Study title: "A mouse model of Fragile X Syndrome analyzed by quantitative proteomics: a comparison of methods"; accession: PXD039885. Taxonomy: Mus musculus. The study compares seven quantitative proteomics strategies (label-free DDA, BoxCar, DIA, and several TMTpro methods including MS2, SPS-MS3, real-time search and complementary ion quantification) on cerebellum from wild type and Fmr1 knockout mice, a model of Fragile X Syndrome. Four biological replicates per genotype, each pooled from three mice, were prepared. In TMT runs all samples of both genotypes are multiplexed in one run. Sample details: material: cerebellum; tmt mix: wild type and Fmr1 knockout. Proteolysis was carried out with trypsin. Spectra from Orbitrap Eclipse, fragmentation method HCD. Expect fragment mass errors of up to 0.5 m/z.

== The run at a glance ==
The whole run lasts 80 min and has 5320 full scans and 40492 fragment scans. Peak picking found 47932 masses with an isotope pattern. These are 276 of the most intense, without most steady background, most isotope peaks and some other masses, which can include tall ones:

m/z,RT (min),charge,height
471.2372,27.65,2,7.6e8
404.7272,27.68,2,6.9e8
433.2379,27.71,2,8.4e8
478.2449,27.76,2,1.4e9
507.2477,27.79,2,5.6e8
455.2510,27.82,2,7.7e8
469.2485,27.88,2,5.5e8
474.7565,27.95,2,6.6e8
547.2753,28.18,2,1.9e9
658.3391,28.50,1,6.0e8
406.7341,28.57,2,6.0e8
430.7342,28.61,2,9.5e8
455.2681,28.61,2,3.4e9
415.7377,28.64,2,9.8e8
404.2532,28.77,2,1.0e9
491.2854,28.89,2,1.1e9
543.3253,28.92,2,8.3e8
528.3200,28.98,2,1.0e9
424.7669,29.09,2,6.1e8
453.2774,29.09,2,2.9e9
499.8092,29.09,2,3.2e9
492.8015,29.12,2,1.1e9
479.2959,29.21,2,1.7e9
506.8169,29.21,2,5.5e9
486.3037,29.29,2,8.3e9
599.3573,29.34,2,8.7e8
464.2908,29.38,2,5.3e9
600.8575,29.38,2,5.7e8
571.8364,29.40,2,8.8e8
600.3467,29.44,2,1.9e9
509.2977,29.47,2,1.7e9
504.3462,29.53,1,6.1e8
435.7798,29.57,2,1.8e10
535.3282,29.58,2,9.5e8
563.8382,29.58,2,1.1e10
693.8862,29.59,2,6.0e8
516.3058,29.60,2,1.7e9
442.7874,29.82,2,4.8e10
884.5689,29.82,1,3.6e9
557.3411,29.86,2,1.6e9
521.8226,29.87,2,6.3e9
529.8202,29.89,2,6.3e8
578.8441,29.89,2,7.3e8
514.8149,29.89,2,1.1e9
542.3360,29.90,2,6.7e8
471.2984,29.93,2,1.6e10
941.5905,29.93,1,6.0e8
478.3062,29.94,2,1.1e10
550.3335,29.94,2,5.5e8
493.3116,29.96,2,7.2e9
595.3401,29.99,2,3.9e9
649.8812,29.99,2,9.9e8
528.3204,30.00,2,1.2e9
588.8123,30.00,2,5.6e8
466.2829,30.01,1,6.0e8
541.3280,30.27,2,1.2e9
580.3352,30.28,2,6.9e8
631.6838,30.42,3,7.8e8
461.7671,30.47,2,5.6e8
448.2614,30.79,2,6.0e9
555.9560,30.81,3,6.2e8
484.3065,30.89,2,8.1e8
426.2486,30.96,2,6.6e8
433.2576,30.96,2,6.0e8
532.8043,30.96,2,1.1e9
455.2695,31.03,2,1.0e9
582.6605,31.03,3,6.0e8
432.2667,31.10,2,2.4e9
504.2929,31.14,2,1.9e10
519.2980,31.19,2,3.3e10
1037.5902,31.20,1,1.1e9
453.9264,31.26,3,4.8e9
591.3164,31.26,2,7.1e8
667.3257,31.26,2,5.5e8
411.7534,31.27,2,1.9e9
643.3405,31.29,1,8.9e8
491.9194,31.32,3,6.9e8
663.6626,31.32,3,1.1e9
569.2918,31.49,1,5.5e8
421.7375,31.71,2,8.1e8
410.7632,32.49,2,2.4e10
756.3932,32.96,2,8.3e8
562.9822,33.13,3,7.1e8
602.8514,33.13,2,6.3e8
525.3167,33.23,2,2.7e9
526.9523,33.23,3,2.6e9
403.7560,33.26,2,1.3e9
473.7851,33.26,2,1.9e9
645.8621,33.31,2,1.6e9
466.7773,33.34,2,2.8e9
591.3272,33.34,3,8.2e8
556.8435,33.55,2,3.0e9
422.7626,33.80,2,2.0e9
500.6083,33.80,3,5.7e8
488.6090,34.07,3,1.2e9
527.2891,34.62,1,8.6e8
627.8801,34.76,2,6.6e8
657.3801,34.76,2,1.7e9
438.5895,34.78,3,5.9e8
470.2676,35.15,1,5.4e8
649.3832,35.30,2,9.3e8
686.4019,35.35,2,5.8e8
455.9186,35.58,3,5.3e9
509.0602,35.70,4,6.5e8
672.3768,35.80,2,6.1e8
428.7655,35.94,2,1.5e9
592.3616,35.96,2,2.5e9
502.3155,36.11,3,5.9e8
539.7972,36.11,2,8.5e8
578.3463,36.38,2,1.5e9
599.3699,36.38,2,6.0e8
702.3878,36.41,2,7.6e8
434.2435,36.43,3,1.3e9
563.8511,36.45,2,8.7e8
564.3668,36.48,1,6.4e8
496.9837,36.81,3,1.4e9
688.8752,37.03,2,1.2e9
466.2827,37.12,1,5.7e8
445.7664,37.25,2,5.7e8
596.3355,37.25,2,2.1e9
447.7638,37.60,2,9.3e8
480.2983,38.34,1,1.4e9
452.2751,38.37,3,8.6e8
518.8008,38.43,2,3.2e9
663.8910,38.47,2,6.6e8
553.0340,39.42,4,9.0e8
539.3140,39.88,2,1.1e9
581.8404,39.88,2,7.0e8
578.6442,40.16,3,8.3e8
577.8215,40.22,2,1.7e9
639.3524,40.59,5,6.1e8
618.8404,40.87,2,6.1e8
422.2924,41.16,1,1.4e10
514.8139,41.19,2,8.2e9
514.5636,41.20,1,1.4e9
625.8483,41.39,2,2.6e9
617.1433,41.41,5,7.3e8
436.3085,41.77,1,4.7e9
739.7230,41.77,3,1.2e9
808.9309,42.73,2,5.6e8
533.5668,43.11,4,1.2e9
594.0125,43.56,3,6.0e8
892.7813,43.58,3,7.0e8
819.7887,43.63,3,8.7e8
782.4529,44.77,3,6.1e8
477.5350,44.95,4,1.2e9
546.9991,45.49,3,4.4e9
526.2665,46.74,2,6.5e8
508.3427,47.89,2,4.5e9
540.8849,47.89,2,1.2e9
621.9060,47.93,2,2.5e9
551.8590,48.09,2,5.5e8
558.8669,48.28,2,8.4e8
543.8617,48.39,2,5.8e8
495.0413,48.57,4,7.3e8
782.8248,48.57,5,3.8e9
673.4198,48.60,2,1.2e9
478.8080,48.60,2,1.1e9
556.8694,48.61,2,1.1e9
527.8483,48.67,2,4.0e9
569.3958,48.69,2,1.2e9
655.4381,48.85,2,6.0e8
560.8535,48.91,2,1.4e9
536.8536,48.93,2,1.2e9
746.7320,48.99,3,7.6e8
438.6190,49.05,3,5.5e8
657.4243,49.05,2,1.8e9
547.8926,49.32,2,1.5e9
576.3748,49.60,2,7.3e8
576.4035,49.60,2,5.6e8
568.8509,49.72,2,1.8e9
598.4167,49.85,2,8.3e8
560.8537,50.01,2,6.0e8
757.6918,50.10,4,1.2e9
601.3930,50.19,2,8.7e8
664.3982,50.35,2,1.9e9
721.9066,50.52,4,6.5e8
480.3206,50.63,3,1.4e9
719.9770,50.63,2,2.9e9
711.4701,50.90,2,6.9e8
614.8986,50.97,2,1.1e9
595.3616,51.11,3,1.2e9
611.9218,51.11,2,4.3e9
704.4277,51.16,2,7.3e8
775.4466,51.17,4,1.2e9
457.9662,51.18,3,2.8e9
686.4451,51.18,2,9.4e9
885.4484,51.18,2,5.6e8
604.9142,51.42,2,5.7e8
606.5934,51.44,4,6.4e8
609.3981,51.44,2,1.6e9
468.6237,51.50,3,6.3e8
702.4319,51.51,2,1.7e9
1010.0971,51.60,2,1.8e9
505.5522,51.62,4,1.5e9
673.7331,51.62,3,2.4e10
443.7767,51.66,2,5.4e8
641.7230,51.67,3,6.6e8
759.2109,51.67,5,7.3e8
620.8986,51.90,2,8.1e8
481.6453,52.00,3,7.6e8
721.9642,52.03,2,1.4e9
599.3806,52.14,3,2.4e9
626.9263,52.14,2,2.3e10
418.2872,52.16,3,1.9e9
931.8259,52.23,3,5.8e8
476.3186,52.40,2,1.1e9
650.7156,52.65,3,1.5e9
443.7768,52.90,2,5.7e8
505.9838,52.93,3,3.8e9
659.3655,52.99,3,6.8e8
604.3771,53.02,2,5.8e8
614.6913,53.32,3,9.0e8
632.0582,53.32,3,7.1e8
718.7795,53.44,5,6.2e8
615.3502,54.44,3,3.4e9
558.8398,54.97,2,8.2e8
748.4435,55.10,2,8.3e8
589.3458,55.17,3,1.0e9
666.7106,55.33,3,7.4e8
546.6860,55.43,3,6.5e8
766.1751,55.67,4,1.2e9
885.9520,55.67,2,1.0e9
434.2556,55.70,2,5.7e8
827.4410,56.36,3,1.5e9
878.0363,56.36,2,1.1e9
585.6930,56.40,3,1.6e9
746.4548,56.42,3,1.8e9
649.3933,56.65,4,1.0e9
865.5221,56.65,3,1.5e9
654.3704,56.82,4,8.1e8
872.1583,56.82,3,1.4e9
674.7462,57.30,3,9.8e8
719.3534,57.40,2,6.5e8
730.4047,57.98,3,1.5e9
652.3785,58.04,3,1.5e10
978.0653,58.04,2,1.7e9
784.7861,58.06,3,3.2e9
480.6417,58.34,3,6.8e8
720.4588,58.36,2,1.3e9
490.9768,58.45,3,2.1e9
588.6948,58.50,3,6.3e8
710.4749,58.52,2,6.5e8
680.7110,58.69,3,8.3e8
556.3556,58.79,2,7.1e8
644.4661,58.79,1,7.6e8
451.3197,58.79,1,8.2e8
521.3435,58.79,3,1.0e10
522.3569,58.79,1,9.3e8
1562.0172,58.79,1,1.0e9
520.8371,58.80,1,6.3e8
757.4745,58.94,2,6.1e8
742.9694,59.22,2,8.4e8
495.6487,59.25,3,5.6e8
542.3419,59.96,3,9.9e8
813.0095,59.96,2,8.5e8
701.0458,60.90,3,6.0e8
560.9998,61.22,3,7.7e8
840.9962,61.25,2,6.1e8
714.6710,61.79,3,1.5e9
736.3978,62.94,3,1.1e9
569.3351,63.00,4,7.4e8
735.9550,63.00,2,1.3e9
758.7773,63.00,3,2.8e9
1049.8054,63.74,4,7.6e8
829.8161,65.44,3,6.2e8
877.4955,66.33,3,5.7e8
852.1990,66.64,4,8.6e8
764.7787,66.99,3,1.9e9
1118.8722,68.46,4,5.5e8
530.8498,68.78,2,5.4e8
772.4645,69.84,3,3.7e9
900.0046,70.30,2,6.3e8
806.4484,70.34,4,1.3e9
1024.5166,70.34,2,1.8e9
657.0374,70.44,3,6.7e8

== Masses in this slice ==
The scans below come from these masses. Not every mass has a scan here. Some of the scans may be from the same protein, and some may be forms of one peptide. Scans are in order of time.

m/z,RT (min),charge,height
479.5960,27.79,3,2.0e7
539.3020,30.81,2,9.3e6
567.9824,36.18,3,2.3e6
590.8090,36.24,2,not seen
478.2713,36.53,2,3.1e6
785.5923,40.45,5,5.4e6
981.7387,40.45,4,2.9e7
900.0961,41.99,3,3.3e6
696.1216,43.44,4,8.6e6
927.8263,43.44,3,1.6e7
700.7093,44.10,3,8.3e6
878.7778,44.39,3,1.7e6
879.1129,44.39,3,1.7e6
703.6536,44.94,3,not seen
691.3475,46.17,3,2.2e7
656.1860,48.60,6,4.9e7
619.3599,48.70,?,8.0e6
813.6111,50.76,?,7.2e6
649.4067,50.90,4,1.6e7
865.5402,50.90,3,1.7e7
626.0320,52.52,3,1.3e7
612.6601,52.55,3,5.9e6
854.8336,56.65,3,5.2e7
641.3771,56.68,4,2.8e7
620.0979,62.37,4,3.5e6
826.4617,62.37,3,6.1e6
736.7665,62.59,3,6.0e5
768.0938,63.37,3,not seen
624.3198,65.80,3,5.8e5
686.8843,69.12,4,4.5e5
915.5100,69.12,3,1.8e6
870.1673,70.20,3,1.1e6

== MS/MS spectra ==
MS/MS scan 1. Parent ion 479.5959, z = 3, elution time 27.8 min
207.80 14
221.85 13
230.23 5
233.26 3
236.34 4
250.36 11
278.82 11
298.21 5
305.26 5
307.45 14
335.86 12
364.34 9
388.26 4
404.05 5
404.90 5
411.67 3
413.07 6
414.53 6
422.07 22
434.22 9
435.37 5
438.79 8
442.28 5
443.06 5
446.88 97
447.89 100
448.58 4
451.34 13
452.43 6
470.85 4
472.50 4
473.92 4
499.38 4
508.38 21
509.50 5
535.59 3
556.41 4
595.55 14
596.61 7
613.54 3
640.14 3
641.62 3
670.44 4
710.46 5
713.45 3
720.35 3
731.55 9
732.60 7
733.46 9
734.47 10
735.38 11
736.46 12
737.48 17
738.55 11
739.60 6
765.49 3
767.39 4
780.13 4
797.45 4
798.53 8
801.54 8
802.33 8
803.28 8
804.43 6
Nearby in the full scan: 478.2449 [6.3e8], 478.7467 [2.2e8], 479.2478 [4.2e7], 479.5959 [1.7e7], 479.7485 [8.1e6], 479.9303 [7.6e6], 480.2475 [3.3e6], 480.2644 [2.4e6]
Peak annotations: y1 +K[+304.2071] = 451.34 | y2 +G = 508.38 | y3 +S = 595.55 | y4 +D = 710.46 | y5 +G = 767.39 | b1 +[+304.2071]-H = 442.28 | b1++ = 221.85 | b2 +G = 499.38 | b2++ = 250.36 | b3 +G = 556.41 | b3++ = 278.82 | b4++ +G = 307.45 | b5 +G = 670.44 | b5++ = 335.86 | b6++ +G = 364.34 | b7++ +D = 422.07 | y2 iso1 = 509.50 | y3 iso1 = 596.61
Candidate peptides: {"[+304.2071]-HGGGGGDSGK[+304.2071]": 0.99}
From: Voltage-gated potassium channel KCNC3 (Kcnc3, Q63959)

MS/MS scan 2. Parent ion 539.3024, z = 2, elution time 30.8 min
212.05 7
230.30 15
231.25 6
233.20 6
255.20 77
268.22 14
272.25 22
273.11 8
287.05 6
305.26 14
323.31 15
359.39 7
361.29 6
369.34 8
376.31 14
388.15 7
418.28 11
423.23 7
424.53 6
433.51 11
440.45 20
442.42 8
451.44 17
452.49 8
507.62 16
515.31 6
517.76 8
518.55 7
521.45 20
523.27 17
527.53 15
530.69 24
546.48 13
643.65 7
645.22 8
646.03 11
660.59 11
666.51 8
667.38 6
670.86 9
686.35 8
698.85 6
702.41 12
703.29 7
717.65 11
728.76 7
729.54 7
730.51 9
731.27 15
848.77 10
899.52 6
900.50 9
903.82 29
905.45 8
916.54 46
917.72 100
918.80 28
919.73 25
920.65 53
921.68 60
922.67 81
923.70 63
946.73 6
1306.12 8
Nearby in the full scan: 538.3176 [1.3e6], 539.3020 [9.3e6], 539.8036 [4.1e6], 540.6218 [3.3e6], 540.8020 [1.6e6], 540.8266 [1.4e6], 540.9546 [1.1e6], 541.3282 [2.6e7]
Peak annotations: y3 +ADR = 361.29 | y4 +G = 418.28 | y6++ +LN = 323.31 | y7 +G = 702.41 | b1 +[+304.2071]-A = 376.31 | b2 +G = 433.51 | b3 +L = 546.48 | b4 +N = 660.59 | b5 +G = 717.65 | b7 +AD = 903.82 | y2-H2O = 272.25 | y5-NH3 = 515.31 | b4-NH3 = 643.65 | p-H2O++ = 530.69 | y7 iso1 = 703.29
Candidate peptides: {"[+304.2071]-AGLNGADR": 0.90}
From: Low-density lipoprotein receptor-related protein 8 (Lrp8, Q924X6)

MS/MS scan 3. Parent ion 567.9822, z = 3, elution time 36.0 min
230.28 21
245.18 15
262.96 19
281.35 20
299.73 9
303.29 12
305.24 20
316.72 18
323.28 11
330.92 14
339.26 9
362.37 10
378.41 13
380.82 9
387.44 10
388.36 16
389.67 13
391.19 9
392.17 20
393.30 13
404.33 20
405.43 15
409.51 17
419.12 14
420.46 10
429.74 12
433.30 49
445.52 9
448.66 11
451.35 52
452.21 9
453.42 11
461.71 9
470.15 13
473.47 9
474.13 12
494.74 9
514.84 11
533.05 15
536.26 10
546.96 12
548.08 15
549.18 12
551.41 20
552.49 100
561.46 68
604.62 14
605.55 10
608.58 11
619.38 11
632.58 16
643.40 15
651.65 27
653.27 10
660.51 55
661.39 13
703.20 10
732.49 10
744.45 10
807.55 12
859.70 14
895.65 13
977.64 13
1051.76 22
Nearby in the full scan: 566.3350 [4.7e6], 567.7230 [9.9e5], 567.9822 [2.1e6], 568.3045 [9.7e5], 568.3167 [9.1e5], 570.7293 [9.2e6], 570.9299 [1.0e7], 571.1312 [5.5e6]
Peak annotations: y1 +K[+304.2071] = 451.35 | y2 +T = 552.49 | y3 +V = 651.65 | y4++ +E = 391.19 | y5 +D = 895.65 | y5++ = 448.66 | b1 +[+304.2071]-Q = 433.30 | b2 +Q = 561.46 | b3 +V = 660.51 | b4 +M[+15.9949] = 807.55 | b4++ = 404.33 | b6 +DE = 1051.76 | a3 = 632.58 | y1 iso1 = 452.21 | b3 iso1 = 661.39
Candidate peptides: {"[+304.2071]-QQVM[+15.9949]DEVTK[+304.2071]": 0.95}
From: Mitochondrial calcium uniporter regulator 1 (Mcur1, Q9CXD6)

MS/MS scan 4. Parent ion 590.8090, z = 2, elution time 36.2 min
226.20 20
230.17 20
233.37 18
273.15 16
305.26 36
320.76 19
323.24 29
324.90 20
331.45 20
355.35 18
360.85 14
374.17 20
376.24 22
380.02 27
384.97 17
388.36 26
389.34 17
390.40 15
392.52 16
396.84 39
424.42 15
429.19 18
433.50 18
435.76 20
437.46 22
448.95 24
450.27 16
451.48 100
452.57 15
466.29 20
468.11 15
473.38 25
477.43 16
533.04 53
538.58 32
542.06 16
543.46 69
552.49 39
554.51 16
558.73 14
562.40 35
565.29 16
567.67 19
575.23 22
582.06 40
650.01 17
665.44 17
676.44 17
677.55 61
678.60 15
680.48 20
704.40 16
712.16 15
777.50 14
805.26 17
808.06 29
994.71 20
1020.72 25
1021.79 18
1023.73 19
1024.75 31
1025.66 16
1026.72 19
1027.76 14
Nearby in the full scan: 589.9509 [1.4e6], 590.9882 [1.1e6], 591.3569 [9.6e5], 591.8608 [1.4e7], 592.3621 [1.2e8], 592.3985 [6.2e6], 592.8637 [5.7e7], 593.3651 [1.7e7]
Peak annotations: -
Candidate peptides: not identified

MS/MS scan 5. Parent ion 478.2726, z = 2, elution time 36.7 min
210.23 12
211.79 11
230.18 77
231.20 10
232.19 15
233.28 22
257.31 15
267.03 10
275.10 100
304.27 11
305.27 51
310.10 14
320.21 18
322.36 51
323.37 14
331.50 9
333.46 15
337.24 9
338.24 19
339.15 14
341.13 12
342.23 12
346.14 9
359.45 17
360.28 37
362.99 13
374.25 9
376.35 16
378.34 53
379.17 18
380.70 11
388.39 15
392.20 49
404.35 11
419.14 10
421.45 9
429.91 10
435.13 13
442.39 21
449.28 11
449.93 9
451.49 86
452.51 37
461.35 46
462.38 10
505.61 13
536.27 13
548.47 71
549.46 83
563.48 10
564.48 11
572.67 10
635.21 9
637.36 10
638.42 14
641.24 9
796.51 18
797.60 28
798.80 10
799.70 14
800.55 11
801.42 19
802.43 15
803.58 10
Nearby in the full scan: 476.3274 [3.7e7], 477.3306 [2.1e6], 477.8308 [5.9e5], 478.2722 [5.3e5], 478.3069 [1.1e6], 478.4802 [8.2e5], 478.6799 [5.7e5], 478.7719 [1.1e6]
Peak annotations: -
Candidate peptides: unidentified

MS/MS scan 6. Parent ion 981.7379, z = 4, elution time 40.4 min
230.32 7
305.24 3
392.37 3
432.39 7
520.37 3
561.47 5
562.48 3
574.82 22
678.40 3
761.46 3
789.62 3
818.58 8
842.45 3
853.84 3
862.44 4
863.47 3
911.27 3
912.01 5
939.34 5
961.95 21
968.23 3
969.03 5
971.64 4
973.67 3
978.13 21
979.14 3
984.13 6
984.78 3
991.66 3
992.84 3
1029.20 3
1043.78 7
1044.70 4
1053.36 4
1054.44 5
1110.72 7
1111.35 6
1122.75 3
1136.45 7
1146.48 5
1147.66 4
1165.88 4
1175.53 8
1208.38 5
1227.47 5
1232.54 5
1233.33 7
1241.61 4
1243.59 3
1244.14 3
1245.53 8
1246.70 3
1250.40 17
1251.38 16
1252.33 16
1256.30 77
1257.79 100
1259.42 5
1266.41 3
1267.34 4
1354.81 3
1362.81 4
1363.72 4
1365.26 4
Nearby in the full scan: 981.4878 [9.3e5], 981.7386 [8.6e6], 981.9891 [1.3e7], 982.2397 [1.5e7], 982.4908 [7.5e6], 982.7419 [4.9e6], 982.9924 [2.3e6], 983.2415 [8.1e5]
Peak annotations: y4 = 432.39 | y5 +E = 561.47 | y8 +TAE = 862.44 | y9 +E = 991.66 | y18++ = 968.23 | b1 +[+304.2071]-S = 392.37 | b2 +Q = 520.37 | b4 +GT = 678.40 | b18++ = 1252.33 | y11-NH3 = 1245.53 | y11-NH3 iso1 = 1246.70
Candidate peptides: {"[+304.2071]-SQGTYSDTK[+304.2071]ENGINGELTSADRETAEEVSAR": 0.99}
From: Microtubule-associated protein 2 (Map2, P20357)

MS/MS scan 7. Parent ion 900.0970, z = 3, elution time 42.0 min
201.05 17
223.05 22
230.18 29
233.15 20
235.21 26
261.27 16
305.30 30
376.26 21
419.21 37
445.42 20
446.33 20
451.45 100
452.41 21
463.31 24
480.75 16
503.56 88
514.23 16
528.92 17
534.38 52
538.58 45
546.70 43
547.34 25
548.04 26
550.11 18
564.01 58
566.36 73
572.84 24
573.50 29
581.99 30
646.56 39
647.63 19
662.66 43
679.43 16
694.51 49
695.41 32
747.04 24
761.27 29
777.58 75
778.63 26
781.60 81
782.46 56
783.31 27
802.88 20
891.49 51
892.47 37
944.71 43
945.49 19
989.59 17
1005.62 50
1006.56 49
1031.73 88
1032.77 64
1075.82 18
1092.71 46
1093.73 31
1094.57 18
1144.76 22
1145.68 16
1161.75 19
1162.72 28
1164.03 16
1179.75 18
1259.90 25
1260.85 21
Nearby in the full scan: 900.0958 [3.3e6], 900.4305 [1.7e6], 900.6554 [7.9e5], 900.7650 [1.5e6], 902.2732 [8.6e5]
Peak annotations: y1 +K[+304.2071] = 451.45 | y2 +D = 566.36 | y3 +Q = 694.51 | y4 +S = 781.60 | y5 +Y = 944.71 | y6 +S = 1031.73 | y7 +I = 1144.76 | y8 +D = 1259.90 | b1 +[+304.2071]-N = 419.21 | b2 +D = 534.38 | b3 +Q = 662.66 | b4 +D = 777.58 | b5 +N = 891.49 | b6 +N = 1005.62 | b7 +S = 1092.71 | b8 +S = 1179.75 | b8-H2O = 1161.75 | b8-NH3 = 1162.72 | y1 iso1 = 452.41 | b4 iso1 = 778.63 | b5 iso1 = 892.47 | y6 iso1 = 1032.77 | b7 iso1 = 1093.73 | y7 iso1 = 1145.68 | y8 iso1 = 1260.85
Candidate peptides: {"[+304.2071]-NDQDNNSSM[+15.9949]IDISYSQDK[+304.2071]": 0.99}
From: Intermembrane lipid transfer protein VPS13C (Vps13c, Q8BX70)

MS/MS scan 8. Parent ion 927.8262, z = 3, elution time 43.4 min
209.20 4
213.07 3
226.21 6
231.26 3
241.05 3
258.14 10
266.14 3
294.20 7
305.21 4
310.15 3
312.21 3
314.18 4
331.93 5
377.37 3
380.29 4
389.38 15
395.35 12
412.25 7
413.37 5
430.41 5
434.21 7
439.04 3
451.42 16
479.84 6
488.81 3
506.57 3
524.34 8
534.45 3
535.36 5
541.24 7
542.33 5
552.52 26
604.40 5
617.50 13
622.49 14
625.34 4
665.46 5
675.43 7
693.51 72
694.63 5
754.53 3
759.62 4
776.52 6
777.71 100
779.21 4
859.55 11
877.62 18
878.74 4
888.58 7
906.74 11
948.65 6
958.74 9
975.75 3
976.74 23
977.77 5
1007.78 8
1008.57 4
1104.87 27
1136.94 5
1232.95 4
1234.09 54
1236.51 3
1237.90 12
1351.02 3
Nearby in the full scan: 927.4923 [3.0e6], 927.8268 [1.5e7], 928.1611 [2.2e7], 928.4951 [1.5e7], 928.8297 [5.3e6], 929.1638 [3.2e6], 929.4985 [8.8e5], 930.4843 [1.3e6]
Peak annotations: y1 +K[+304.2071] = 451.42 | y2 +T = 552.52 | y4 +PQ = 777.71 | y4++ = 389.38 | y5 +E = 906.74 | y6 +T = 1007.78 | y7 +E = 1136.94 | y8 +T = 1237.90 | y9 +L = 1351.02 | b3 +[+304.2071]-ETS = 622.49 | b4 +A = 693.51 | b6 +PS = 877.62 | b7 +V = 976.74 | b8 +Q = 1104.87 | b9++ +E = 617.50 | y4-H2O = 759.62 | b6-H2O = 859.55 | b7-H2O = 958.74 | b4 iso1 = 694.63 | b6 iso1 = 878.74 | b7 iso1 = 977.77
Candidate peptides: {"[+304.2071]-ETSAPSVQEPTLTETEPQTK[+304.2071]": 0.99}
From: Microtubule-associated protein 2 (Map2, P20357)

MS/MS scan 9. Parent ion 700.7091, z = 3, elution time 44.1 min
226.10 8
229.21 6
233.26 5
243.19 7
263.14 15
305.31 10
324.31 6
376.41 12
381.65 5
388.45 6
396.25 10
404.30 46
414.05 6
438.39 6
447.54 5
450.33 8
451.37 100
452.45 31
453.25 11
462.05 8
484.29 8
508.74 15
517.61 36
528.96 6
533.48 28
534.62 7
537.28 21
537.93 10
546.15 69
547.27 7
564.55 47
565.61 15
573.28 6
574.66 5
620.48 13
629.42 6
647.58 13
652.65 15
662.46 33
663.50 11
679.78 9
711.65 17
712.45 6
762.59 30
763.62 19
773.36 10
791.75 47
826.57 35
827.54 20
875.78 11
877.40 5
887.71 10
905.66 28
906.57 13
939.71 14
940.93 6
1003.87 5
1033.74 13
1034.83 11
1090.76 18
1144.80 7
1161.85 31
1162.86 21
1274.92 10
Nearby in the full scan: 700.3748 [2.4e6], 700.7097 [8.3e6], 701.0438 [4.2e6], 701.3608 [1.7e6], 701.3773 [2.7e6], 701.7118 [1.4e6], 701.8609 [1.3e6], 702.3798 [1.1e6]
Peak annotations: y1 +K[+304.2071] = 451.37 | y2 +I = 564.55 | y3 +M[+15.9949] = 711.65 | y4 +D = 826.57 | y4++ = 414.05 | y5 +I = 939.71 | b1 +[+304.2071]-V = 404.30 | b2 +E = 533.48 | b3 +E = 662.46 | b4 +E = 791.75 | b5 +N = 905.66 | b6 +Q = 1033.74 | b6++ = 517.61 | b7 +G = 1090.76 | b7++ = 546.15 | b8 +A = 1161.85 | b9 +I = 1274.92 | b5-H2O = 887.71 | a1 = 376.41 | y1 iso1 = 452.45 | y2 iso1 = 565.61 | b3 iso1 = 663.50 | y4 iso1 = 827.54 | b5 iso1 = 906.57 | b8 iso1 = 1162.86
Candidate peptides: {"[+304.2071]-VEEENQGAIDM[+15.9949]IK[+304.2071]": 0.99}
From: Cytospin-B (Specc1, Q5SXY1)

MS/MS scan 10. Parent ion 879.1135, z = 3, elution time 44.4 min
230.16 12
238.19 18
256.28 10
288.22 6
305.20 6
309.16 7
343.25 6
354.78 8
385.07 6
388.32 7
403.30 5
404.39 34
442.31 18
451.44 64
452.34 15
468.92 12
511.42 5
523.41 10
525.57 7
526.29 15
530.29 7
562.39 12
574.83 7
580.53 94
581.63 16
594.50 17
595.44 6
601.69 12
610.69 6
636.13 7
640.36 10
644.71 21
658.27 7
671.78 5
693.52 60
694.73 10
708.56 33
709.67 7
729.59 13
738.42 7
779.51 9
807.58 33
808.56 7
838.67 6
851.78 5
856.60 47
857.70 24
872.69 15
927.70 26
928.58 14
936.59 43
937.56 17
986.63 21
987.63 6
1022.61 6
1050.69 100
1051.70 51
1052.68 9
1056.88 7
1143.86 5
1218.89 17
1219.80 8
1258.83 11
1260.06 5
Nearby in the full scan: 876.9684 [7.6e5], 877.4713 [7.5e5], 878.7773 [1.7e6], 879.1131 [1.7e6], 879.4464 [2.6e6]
Peak annotations: y1 +K[+304.2071] = 451.44 | y2 +E = 580.53 | y3 +I = 693.52 | y4 +Y = 856.60 | y5 +A = 927.70 | y7 +SE = 1143.86 | y8 +D = 1258.83 | b2 +[+304.2071]-M[+15.9949]A = 523.41 | b3 +A = 594.50 | b4 +N = 708.56 | b4++ = 354.78 | b5 +V = 807.58 | b5++ = 404.39 | b6 +E = 936.59 | b6++ = 468.92 | b7 +N = 1050.69 | b9 +PA = 1218.89 | y4-H2O = 838.67 | b10-H2O++ = 644.71 | y2 iso1 = 581.63 | b3 iso1 = 595.44 | b4 iso1 = 709.67 | b5 iso1 = 808.56 | y4 iso1 = 857.70 | y5 iso1 = 928.58 | b6 iso1 = 937.56 | b7 iso1 = 1051.70 | b9 iso1 = 1219.80
Candidate peptides: {"[+304.2071]-M[+15.9949]AANVENPASADSEAYIEK[+304.2071] with an M+1 precursor": 0.98}
From: Kinesin family member 13B (Kif13b, A0A286YCV9)

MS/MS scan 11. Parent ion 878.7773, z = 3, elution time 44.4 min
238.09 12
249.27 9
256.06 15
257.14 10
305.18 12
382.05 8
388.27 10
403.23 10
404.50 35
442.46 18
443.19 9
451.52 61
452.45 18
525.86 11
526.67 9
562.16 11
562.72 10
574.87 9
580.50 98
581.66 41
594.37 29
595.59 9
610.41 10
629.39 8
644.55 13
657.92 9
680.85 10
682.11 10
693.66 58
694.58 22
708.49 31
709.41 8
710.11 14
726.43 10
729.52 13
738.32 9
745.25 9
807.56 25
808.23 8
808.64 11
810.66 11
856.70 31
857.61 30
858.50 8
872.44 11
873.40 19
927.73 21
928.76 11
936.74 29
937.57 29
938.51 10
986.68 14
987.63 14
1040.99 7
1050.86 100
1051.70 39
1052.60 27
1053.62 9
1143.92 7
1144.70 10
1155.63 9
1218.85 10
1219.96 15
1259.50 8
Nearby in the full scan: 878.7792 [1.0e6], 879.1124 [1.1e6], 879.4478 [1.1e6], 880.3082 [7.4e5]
Peak annotations: y1 +K[+304.2071] = 451.52 | y2 +E = 580.50 | y3 +I = 693.66 | y4 +Y = 856.70 | y5 +A = 927.73 | y7 +SE = 1143.92 | b3 +[+304.2071]-M[+15.9949]AA = 594.37 | b4 +N = 708.49 | b5 +V = 807.56 | b5++ = 404.50 | b6 +E = 936.74 | b7 +N = 1050.86 | b9 +PA = 1218.85 | b10-H2O++ = 644.55 | y2 iso1 = 581.66 | y3 iso1 = 694.58 | b4 iso1 = 709.41 | y5 iso1 = 928.76 | b7 iso1 = 1051.70
Candidate peptides: {"[+304.2071]-M[+15.9949]AANVENPASADSEAYIEK[+304.2071]": 0.99}
From: Kinesin family member 13B (Kif13b, A0A286YCV9)

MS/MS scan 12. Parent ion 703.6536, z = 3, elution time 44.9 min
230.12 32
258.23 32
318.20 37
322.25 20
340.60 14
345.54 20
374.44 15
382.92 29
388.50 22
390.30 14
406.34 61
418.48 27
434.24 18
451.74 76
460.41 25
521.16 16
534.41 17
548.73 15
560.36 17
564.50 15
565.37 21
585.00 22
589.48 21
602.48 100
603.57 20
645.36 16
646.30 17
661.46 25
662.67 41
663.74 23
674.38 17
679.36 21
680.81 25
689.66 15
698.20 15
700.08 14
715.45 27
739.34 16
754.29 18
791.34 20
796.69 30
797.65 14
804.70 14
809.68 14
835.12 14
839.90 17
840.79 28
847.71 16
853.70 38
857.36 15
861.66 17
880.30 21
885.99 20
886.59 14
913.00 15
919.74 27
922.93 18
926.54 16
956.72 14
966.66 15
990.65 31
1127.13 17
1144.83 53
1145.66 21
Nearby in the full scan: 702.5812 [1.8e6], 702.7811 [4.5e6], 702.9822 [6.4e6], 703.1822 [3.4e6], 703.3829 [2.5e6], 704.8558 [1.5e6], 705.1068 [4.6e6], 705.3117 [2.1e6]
Peak annotations: y2 +M[+15.9949]R = 322.25 | y5 +MFD = 715.45 | b1 +[+304.2071]-T = 406.34 | b3 +PV = 602.48 | b6 +SDD = 919.74 | b7 +A = 990.65 | y9++ or b8++ = 560.36 | b3 iso1 = 603.57
Candidate peptides: {"[+304.2071]-TPVSDDAESTSMFDM[+15.9949]R": 0.80, "[+304.2071]-TPVSDDAESTSM[+15.9949]FDMR": 0.10}
From: LIM and calponin homology domains-containing protein 1 (Limch1, Q3UH68)

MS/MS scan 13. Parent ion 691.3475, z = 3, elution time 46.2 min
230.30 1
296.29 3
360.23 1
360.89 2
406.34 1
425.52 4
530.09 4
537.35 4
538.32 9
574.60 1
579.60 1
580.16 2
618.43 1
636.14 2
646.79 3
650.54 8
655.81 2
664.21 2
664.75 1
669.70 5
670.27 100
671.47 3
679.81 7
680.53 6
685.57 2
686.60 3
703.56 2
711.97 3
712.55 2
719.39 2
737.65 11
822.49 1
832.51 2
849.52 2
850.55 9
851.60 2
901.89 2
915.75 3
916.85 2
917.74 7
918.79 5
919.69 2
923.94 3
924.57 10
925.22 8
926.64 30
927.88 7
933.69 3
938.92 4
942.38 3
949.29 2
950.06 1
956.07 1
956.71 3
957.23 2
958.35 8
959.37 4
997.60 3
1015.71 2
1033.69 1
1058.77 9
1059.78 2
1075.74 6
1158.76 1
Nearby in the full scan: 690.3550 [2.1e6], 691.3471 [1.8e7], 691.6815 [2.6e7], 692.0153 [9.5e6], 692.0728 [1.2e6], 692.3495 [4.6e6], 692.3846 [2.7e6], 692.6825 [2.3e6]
Peak annotations: y6++ = 425.52 | y8 +PE = 1075.74 | y8++ = 538.32 | y11++ +SLM[+15.9949] = 711.97 | b3 +[+304.2071]-TED = 650.54 | b4 +S = 737.65 | b5 +L = 850.55 | b6 +M[+15.9949] = 997.60 | y8-NH3 = 1058.77 | b5 iso1 = 851.60 | y8-NH3 iso1 = 1059.78
Candidate peptides: {"[+304.2071]-TEDSLM[+15.9949]PEEEFLRR": 0.99}
From: Splicing factor 3A subunit 1 (Sf3a1, Q8K4Z5)

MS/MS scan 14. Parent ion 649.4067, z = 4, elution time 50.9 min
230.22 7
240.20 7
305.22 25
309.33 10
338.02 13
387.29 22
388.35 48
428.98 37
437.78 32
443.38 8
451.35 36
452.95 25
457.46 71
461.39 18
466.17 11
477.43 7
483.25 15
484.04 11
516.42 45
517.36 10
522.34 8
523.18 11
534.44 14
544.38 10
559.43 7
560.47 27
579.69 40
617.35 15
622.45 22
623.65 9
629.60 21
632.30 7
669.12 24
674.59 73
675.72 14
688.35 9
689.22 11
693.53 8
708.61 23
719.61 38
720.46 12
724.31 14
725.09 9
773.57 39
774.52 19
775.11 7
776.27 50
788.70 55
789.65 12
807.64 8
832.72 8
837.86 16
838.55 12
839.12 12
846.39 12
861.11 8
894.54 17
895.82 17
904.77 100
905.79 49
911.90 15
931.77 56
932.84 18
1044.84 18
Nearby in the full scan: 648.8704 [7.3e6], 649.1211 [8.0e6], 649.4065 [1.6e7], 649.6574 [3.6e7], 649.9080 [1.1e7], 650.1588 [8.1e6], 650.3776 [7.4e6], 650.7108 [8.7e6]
Peak annotations: y1 +K[+304.2071] = 451.35 | y2 +A = 522.34 | y4 +EG = 708.61 | y5 +V = 807.64 | y6 +P = 904.77 | y6++ = 452.95 | y7++ +K[+304.2071] = 669.12 | y8++ +T = 719.61 | y9++ +I = 776.27 | y10++ +I = 832.72 | y11++ +G = 861.11 | y12++ +T = 911.90 | b2 +[+304.2071]-GV = 461.39 | b3 +V = 560.47 | b5 +GG = 674.59 | b6 +V = 773.57 | b8 +TG = 931.77 | b9 +I = 1044.84 | b9++ = 523.18 | b12++ +ITK[+304.2071] = 846.39 | b2-H2O = 443.38 | b10++ or y3 = 579.69 | b5 iso1 = 675.72 | b6 iso1 = 774.52 | y6 iso1 = 905.79 | b8 iso1 = 932.84
Candidate peptides: {"[+304.2071]-GVVGGVTGIITK[+304.2071]PVEGAK[+304.2071]": 0.99}
From: Intermembrane lipid transfer protein VPS13C (Vps13c, Q8BX70)

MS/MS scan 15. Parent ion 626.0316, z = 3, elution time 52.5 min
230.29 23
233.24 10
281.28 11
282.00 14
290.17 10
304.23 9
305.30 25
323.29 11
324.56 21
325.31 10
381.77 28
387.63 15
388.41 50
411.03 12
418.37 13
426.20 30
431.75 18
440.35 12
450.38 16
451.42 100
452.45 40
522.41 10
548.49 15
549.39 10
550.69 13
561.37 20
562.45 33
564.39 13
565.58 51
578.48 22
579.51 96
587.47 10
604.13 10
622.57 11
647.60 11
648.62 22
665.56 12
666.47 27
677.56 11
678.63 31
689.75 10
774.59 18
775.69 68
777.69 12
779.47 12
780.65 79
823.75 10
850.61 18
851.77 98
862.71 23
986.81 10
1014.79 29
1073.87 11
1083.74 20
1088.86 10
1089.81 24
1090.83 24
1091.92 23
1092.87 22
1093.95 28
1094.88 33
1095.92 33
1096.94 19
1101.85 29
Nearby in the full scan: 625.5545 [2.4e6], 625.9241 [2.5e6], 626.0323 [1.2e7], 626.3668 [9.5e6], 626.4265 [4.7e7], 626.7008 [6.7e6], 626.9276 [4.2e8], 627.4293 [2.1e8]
Peak annotations: y1 +K[+304.2071] = 451.42 | y2 +Q = 579.51 | y3 +V = 678.63 | y4 +P = 775.69 | y4++ = 388.41 | y5 +S = 862.71 | b2 +[+304.2071]-FL = 565.58 | b4 +TN = 780.65 | b5 +A = 851.77 | b6 +Y = 1014.79 | b7 +S = 1101.85 | b3-H2O = 648.62 | b7-H2O = 1083.74
Candidate peptides: {"[+304.2071]-FLTNAYSPVQK[+304.2071]": 0.99}
From: PiggyBac transposable element-derived protein 5 (Pgbd5, D3YZI9)

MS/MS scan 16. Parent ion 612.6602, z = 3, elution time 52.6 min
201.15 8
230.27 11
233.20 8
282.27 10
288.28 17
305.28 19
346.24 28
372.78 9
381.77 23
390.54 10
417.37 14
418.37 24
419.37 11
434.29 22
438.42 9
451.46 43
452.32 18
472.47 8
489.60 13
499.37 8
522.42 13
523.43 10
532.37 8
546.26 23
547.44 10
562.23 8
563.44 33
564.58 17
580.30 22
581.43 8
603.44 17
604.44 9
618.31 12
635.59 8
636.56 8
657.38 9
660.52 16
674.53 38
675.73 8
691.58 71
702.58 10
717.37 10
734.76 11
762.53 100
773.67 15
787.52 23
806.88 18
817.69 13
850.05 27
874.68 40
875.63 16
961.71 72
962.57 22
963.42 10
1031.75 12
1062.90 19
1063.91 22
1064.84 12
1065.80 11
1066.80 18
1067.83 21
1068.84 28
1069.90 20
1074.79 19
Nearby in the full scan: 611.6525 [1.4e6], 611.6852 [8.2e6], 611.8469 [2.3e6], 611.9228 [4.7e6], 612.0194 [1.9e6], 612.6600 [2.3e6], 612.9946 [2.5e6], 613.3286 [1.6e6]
Peak annotations: y2 +LR = 288.28 | y3 +E = 417.37 | y4 +E = 546.26 | y5 +Q = 674.53 | y6 +L = 787.52 | y7 +S = 874.68 | y8 +S = 961.71 | y9 +L = 1074.79 | b1 +[+304.2071]-E = 434.29 | b2 +E = 563.44 | b3 +Q = 691.58 | b4 +A = 762.53 | y4 iso1 = 547.44 | b2 iso1 = 564.58 | y5 iso1 = 675.73
Candidate peptides: {"[+304.2071]-EEQALSSLQEELR": 0.99}
From: Cell cycle progression protein 1 (Ccpg1, Q640L3)

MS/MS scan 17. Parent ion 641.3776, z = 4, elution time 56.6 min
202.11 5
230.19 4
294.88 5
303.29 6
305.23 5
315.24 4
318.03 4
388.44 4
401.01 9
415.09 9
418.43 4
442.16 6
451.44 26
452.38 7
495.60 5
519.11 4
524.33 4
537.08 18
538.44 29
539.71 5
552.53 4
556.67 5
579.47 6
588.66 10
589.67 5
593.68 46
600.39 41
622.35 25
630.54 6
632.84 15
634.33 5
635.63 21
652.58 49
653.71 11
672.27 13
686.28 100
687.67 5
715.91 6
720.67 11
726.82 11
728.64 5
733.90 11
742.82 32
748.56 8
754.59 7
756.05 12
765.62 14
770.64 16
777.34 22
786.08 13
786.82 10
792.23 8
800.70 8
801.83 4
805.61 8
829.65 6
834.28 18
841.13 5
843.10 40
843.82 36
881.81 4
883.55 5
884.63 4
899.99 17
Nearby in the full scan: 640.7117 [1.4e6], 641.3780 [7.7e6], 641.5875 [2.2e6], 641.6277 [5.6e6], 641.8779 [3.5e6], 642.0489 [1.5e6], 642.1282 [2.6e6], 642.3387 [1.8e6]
Peak annotations: y1 +K[+304.2071] = 451.44 | y2 +S = 538.44 | y3 +N = 652.58 | y4 +L = 765.62 | b7++ = 537.08 | b8++ +L = 593.68 | b9++ +G = 622.35 | b10++ +Q = 686.28 | b11++ +L = 742.82 | b12++ +S = 786.08 | b13++ +N = 843.10 | b14++ +L = 899.99 | y4-NH3 = 748.56 | b12-H2O++ = 777.34 | b13-H2O++ = 834.28 | y1 iso1 = 452.38 | y3 iso1 = 653.71
Candidate peptides: {"[+304.2071]-RPTVEQGLGQLSNLLNSK[+304.2071]": 0.99}
From: Plexin-B1 (Plxnb1, Q8CJH3)

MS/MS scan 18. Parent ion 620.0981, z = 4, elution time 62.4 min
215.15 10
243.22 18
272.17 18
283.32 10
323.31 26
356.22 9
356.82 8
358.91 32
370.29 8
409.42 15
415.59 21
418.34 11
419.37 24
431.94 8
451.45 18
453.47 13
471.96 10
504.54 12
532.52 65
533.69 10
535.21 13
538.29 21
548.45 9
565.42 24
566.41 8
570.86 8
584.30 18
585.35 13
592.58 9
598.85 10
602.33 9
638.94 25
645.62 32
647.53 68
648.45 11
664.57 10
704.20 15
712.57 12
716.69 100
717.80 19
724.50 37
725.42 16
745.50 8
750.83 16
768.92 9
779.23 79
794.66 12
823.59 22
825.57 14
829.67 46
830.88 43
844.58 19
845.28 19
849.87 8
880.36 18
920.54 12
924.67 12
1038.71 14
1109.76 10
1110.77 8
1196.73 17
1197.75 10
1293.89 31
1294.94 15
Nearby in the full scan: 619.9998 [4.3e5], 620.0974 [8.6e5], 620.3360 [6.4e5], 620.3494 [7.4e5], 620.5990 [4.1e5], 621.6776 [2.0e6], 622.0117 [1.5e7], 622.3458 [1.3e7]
Peak annotations: y3 +HPR = 409.42 | y4 +E = 538.29 | y6 +GE = 724.50 | y7 +V = 823.59 | y8 +T = 924.67 | y9 +N = 1038.71 | y10 +A = 1109.76 | y11 +S = 1196.73 | y11++ = 598.85 | y12 +P = 1293.89 | y12++ = 647.53 | y13++ +L = 704.20 | b1 +[+304.2071]-N = 419.37 | b2 +I = 532.52 | b3 +L = 645.62 | b4 +A = 716.69 | b4++ = 358.91 | b5 +L = 829.67 | a2 = 504.54 | b2 iso1 = 533.69 | b4 iso1 = 717.80 | y6 iso1 = 725.42 | y10 iso1 = 1110.77 | y11 iso1 = 1197.75 | y12 iso1 = 1294.94
Candidate peptides: {"[+304.2071]-NILALIELPSANTVGEEHPR": 0.99}
From: Serine/threonine-protein kinase SMG1 (Smg1, Q8BKX6)

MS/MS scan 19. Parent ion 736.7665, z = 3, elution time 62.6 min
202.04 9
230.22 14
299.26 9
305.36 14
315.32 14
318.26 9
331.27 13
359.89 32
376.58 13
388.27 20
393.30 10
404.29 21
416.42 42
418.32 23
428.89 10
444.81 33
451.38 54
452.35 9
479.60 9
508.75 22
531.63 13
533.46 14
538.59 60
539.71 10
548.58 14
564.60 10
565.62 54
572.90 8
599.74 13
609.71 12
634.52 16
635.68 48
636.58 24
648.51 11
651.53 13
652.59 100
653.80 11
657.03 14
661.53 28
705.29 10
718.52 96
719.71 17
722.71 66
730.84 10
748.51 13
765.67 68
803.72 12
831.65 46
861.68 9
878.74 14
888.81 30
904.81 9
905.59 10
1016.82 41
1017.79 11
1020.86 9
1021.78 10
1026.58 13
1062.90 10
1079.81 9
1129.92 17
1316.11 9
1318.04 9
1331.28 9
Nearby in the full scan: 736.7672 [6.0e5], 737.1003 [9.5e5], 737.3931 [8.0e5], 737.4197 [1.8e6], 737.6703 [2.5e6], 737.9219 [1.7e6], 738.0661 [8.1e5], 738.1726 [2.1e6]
Relative to scan 17, this peptide measures about 354.20 Da lighter. The peaks in common include that scan's y1, y2, y3 and y4. Shifted by that mass, divided by the ion's charge: that scan's b7++ to 359.89 (b4++ here), b8++ to 416.42 (b5++ here), b11++ to 565.62 (b8++ here), b14++ to 722.71 (b11++ here).
Peak annotations: y1 +K[+304.2071] = 451.38 | y2 +S = 538.59 | y3 +N = 652.59 | y4 +L = 765.67 | y5 +L = 878.74 | y7 +SN = 1079.81 | b1 +[+304.2071]-V = 404.29 | b2 +E = 533.46 | b3 +Q = 661.53 | b4 +G = 718.52 | b4++ = 359.89 | b5 +L = 831.65 | b5++ = 416.42 | b6 +G = 888.81 | b7 +Q = 1016.82 | b8 +L = 1129.92 | b8++ = 565.62 | b11++ +SNL = 722.71 | y3-H2O = 634.52 | y5-NH3 = 861.68 | b10-H2O++ = 657.03 | a1 = 376.58 | y1 iso1 = 452.35 | y2 iso1 = 539.71 | b4 iso1 = 719.71 | b7 iso1 = 1017.79
Candidate peptides: {"[+304.2071]-VEQGLGQLSNLLNSK[+304.2071]": 0.99}
From: Plexin-B1 (Plxnb1, Q8CJH3)

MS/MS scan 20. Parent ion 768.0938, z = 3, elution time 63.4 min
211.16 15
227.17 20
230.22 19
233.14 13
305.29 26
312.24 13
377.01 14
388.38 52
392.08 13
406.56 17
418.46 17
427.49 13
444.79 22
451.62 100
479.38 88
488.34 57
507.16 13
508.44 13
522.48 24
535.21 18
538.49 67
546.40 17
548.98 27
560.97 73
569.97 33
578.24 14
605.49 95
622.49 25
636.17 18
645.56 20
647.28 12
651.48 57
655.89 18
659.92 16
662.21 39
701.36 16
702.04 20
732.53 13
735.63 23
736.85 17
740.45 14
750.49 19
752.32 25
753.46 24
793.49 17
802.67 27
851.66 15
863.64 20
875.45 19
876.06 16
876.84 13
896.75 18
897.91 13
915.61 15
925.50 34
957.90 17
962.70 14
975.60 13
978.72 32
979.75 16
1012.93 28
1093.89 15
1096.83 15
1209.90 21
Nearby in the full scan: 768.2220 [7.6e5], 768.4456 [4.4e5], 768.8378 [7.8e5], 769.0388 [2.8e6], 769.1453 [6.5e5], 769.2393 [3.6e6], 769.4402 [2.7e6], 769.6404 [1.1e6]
Peak annotations: y1 +K[+304.2071] = 451.62 | y2 +S = 538.49 | y3 +L = 651.48 | y4 +V = 750.49 | y5 +T = 851.66 | y7 +LE = 1093.89 | b4++ = 388.38 | b6 +LS = 975.60 | b6++ = 488.34 | b7++ +Y = 569.97 | b8 +A = 1209.90 | b8++ = 605.49 | b9++ +L = 662.21 | y6-H2O = 962.70 | b7-H2O++ = 560.97
Candidate peptides: {"[+304.2071]-HSMDLSYALETVLSK[+304.2071]": 0.99}
From: Protein AAR2 homolog (Aar2, Q9D2V5)

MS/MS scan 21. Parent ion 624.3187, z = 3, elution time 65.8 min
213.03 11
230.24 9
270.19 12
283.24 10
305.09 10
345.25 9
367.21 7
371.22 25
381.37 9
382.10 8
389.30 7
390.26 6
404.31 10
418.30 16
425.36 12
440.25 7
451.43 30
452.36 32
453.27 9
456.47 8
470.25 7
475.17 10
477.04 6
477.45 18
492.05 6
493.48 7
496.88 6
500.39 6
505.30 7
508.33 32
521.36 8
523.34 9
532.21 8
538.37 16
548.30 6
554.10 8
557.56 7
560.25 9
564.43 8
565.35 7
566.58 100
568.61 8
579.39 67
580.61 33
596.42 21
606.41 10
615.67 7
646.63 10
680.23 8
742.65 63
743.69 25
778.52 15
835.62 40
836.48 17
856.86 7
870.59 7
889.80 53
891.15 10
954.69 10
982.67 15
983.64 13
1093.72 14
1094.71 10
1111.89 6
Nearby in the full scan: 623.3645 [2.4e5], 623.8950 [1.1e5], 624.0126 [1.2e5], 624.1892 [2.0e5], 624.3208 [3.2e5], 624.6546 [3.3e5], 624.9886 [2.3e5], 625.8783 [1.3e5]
Peak annotations: y3 +VAR = 345.25 | y4 +Y = 508.33 | y5 +A = 579.39 | y6 +Y = 742.65 | y7 +F = 889.80 | y9 +GF = 1093.72 | b1 +[+304.2071]-F = 452.36 | b2 +N = 566.58 | b4 +PD = 778.52 | b5 +G = 835.62 | b6 +F = 982.67 | b6++ = 492.05 | b1 iso1 = 453.27 | y6 iso1 = 743.69 | b5 iso1 = 836.48 | y9 iso1 = 1094.71
Candidate peptides: {"[+304.2071]-FNPDGFFYAYVAR": 0.99}
From: Vacuolar fusion protein MON1 homolog B (Mon1b, Q8BMQ8)

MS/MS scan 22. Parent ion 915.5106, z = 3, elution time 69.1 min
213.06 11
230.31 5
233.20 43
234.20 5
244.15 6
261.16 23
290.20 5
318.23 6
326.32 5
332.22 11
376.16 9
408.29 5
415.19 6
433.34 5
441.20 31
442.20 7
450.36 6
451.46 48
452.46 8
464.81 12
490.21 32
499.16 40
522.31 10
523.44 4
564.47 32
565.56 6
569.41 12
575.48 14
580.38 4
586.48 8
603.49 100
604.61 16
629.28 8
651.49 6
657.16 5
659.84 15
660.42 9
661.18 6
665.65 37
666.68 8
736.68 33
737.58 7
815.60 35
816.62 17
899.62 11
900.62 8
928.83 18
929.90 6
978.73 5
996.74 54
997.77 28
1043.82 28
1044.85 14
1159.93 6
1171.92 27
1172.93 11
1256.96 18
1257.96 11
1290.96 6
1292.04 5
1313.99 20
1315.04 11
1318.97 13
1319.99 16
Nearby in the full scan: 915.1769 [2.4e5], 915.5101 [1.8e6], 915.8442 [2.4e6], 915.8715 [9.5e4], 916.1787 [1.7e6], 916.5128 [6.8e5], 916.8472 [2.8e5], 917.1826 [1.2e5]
Peak annotations: y1 +K[+304.2071] = 451.46 | y2 +L = 564.47 | y3 +T = 665.65 | y4 +A = 736.68 | y5 +Y = 899.62 | y5++ = 450.36 | y6 +P = 996.74 | y6++ = 499.16 | y7 +Y = 1159.93 | y8 +P = 1256.96 | y8++ = 629.28 | y9 +G = 1313.99 | b3 +[+304.2071]-ANL = 603.49 | b5 +PD = 815.60 | b6 +L = 928.83 | b7 +D = 1043.82 | b8 +Q = 1171.92 | b9 +F = 1318.97 | b9++ = 659.84 | y6-H2O = 978.73 | a3 = 575.48 | y1 iso1 = 452.46 | y2 iso1 = 565.56 | b3 iso1 = 604.61 | y3 iso1 = 666.68 | y4 iso1 = 737.58 | b5 iso1 = 816.62 | y5 iso1 = 900.62 | b6 iso1 = 929.90 | y6 iso1 = 997.77 | b7 iso1 = 1044.85 | b8 iso1 = 1172.93 | y8 iso1 = 1257.96 | y9 iso1 = 1315.04
Candidate peptides: {"[+304.2071]-ANLPDLDQFLGPYPYATLK[+304.2071]": 0.99}
From: Protein AAR2 homolog (Aar2, Q9D2V5)

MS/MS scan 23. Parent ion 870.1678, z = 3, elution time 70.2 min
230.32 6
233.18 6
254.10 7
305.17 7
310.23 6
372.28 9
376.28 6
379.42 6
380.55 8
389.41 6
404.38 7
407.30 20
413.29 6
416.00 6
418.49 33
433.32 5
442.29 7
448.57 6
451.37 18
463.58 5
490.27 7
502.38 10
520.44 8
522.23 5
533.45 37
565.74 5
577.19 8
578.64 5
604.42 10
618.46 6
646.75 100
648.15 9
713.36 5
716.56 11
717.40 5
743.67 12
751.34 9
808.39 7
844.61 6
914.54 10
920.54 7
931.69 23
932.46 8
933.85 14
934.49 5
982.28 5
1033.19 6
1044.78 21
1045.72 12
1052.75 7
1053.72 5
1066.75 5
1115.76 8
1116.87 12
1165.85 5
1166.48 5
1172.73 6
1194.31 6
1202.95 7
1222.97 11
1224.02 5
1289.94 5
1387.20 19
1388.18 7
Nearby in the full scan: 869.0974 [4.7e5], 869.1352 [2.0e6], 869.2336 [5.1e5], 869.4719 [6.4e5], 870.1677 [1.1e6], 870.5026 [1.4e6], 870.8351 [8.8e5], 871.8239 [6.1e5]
Peak annotations: y4 = 502.38 | y6 +TL = 716.56 | y7 +Q = 844.61 | y8 +S = 931.69 | y9 +L = 1044.78 | y10 +A = 1115.76 | y11 +S = 1202.95 | y12 +S = 1289.94 | y18++ = 933.85 | y19++ +P = 982.28 | b1 +[+304.2071]-V = 404.38 | b2 +E = 533.45 | b3 +L = 646.75 | b4 +P = 743.67 | b4++ = 372.28 | b7 +PPD = 1052.75 | b8 +L = 1165.85 | b9 +G = 1222.97 | y8-NH3 = 914.54 | a3 = 618.46 | y6 iso1 = 717.40 | y9 iso1 = 1045.72 | b7 iso1 = 1053.72 | b9 iso1 = 1224.02
Candidate peptides: {"[+304.2071]-VELPPPDLGPSSALSQTLTLLR": 0.99}
From: Conserved oligomeric Golgi complex subunit 6 (Cog6, Q8R3I3)

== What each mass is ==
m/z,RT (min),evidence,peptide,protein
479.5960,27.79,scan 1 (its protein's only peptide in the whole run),[+304.2071]-HGGGGGDSGK[+304.2071],Kcnc3 (rests on one peptide)
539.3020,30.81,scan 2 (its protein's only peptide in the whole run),[+304.2071]-AGLNGADR,Lrp8 (rests on one peptide)
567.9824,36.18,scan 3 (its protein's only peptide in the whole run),[+304.2071]-QQVM[+15.9949]DEVTK[+304.2071],Mcur1 (rests on one peptide)
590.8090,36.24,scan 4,unlabelled,-
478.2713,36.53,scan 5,unlabelled,-
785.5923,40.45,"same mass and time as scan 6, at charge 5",[+304.2071]-SQGTYSDTK[+304.2071]ENGINGELTSADRETAEEVSAR,Map2
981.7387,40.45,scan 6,[+304.2071]-SQGTYSDTK[+304.2071]ENGINGELTSADRETAEEVSAR,Map2
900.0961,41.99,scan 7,[+304.2071]-NDQDNNSSM[+15.9949]IDISYSQDK[+304.2071],Vps13c
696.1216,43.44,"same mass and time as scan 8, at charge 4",[+304.2071]-ETSAPSVQEPTLTETEPQTK[+304.2071],Map2
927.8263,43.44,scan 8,[+304.2071]-ETSAPSVQEPTLTETEPQTK[+304.2071],Map2
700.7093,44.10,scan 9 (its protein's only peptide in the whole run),[+304.2071]-VEEENQGAIDM[+15.9949]IK[+304.2071],Specc1 (rests on one peptide)
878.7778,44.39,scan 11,[+304.2071]-M[+15.9949]AANVENPASADSEAYIEK[+304.2071],Kif13b
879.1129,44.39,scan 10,[+304.2071]-M[+15.9949]AANVENPASADSEAYIEK[+304.2071] with an M+1 precursor,Kif13b
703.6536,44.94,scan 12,[+304.2071]-TPVSDDAESTSMFDM[+15.9949]R (site uncertain),Limch1
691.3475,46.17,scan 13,[+304.2071]-TEDSLM[+15.9949]PEEEFLRR,Sf3a1
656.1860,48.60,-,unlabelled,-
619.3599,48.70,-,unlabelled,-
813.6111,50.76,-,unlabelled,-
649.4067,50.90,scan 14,[+304.2071]-GVVGGVTGIITK[+304.2071]PVEGAK[+304.2071],Vps13c
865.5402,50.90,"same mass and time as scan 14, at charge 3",[+304.2071]-GVVGGVTGIITK[+304.2071]PVEGAK[+304.2071],Vps13c
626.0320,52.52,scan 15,[+304.2071]-FLTNAYSPVQK[+304.2071],Pgbd5
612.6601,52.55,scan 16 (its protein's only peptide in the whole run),[+304.2071]-EEQALSSLQEELR,Ccpg1 (rests on one peptide)
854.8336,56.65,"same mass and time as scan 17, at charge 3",[+304.2071]-RPTVEQGLGQLSNLLNSK[+304.2071],Plxnb1
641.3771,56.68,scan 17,[+304.2071]-RPTVEQGLGQLSNLLNSK[+304.2071],Plxnb1
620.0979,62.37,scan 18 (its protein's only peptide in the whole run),[+304.2071]-NILALIELPSANTVGEEHPR,Smg1 (rests on one peptide)
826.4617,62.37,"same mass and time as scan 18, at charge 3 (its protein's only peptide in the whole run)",[+304.2071]-NILALIELPSANTVGEEHPR,Smg1 (rests on one peptide)
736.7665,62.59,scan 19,[+304.2071]-VEQGLGQLSNLLNSK[+304.2071],Plxnb1
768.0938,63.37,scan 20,[+304.2071]-HSMDLSYALETVLSK[+304.2071],Aar2
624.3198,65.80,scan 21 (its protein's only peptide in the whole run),[+304.2071]-FNPDGFFYAYVAR,Mon1b (rests on one peptide)
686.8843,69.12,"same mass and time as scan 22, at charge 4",[+304.2071]-ANLPDLDQFLGPYPYATLK[+304.2071],Aar2
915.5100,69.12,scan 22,[+304.2071]-ANLPDLDQFLGPYPYATLK[+304.2071],Aar2
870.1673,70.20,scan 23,[+304.2071]-VELPPPDLGPSSALSQTLTLLR,Cog6

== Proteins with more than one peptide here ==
- Scans 6 and 8: 2 peptides of Microtubule-associated protein 2 (Map2, P20357). These scans cover residues 63-93 and 420-439 of its 1828 residues.
- Scans 7 and 14: 2 peptides of Intermembrane lipid transfer protein VPS13C (Vps13c, Q8BX70). These scans cover residues 2014-2031 and 3522-3539 of its 3748 residues.
- Scans 17 and 19: 2 peptides of Plexin-B1 (Plxnb1, Q8CJH3). These scans cover residues 1580-1597 of its 2119 residues.
- Scans 20 and 22: 2 peptides of Protein AAR2 homolog (Aar2, Q9D2V5). These scans cover residues 113-131 and 228-242 of its 384 residues.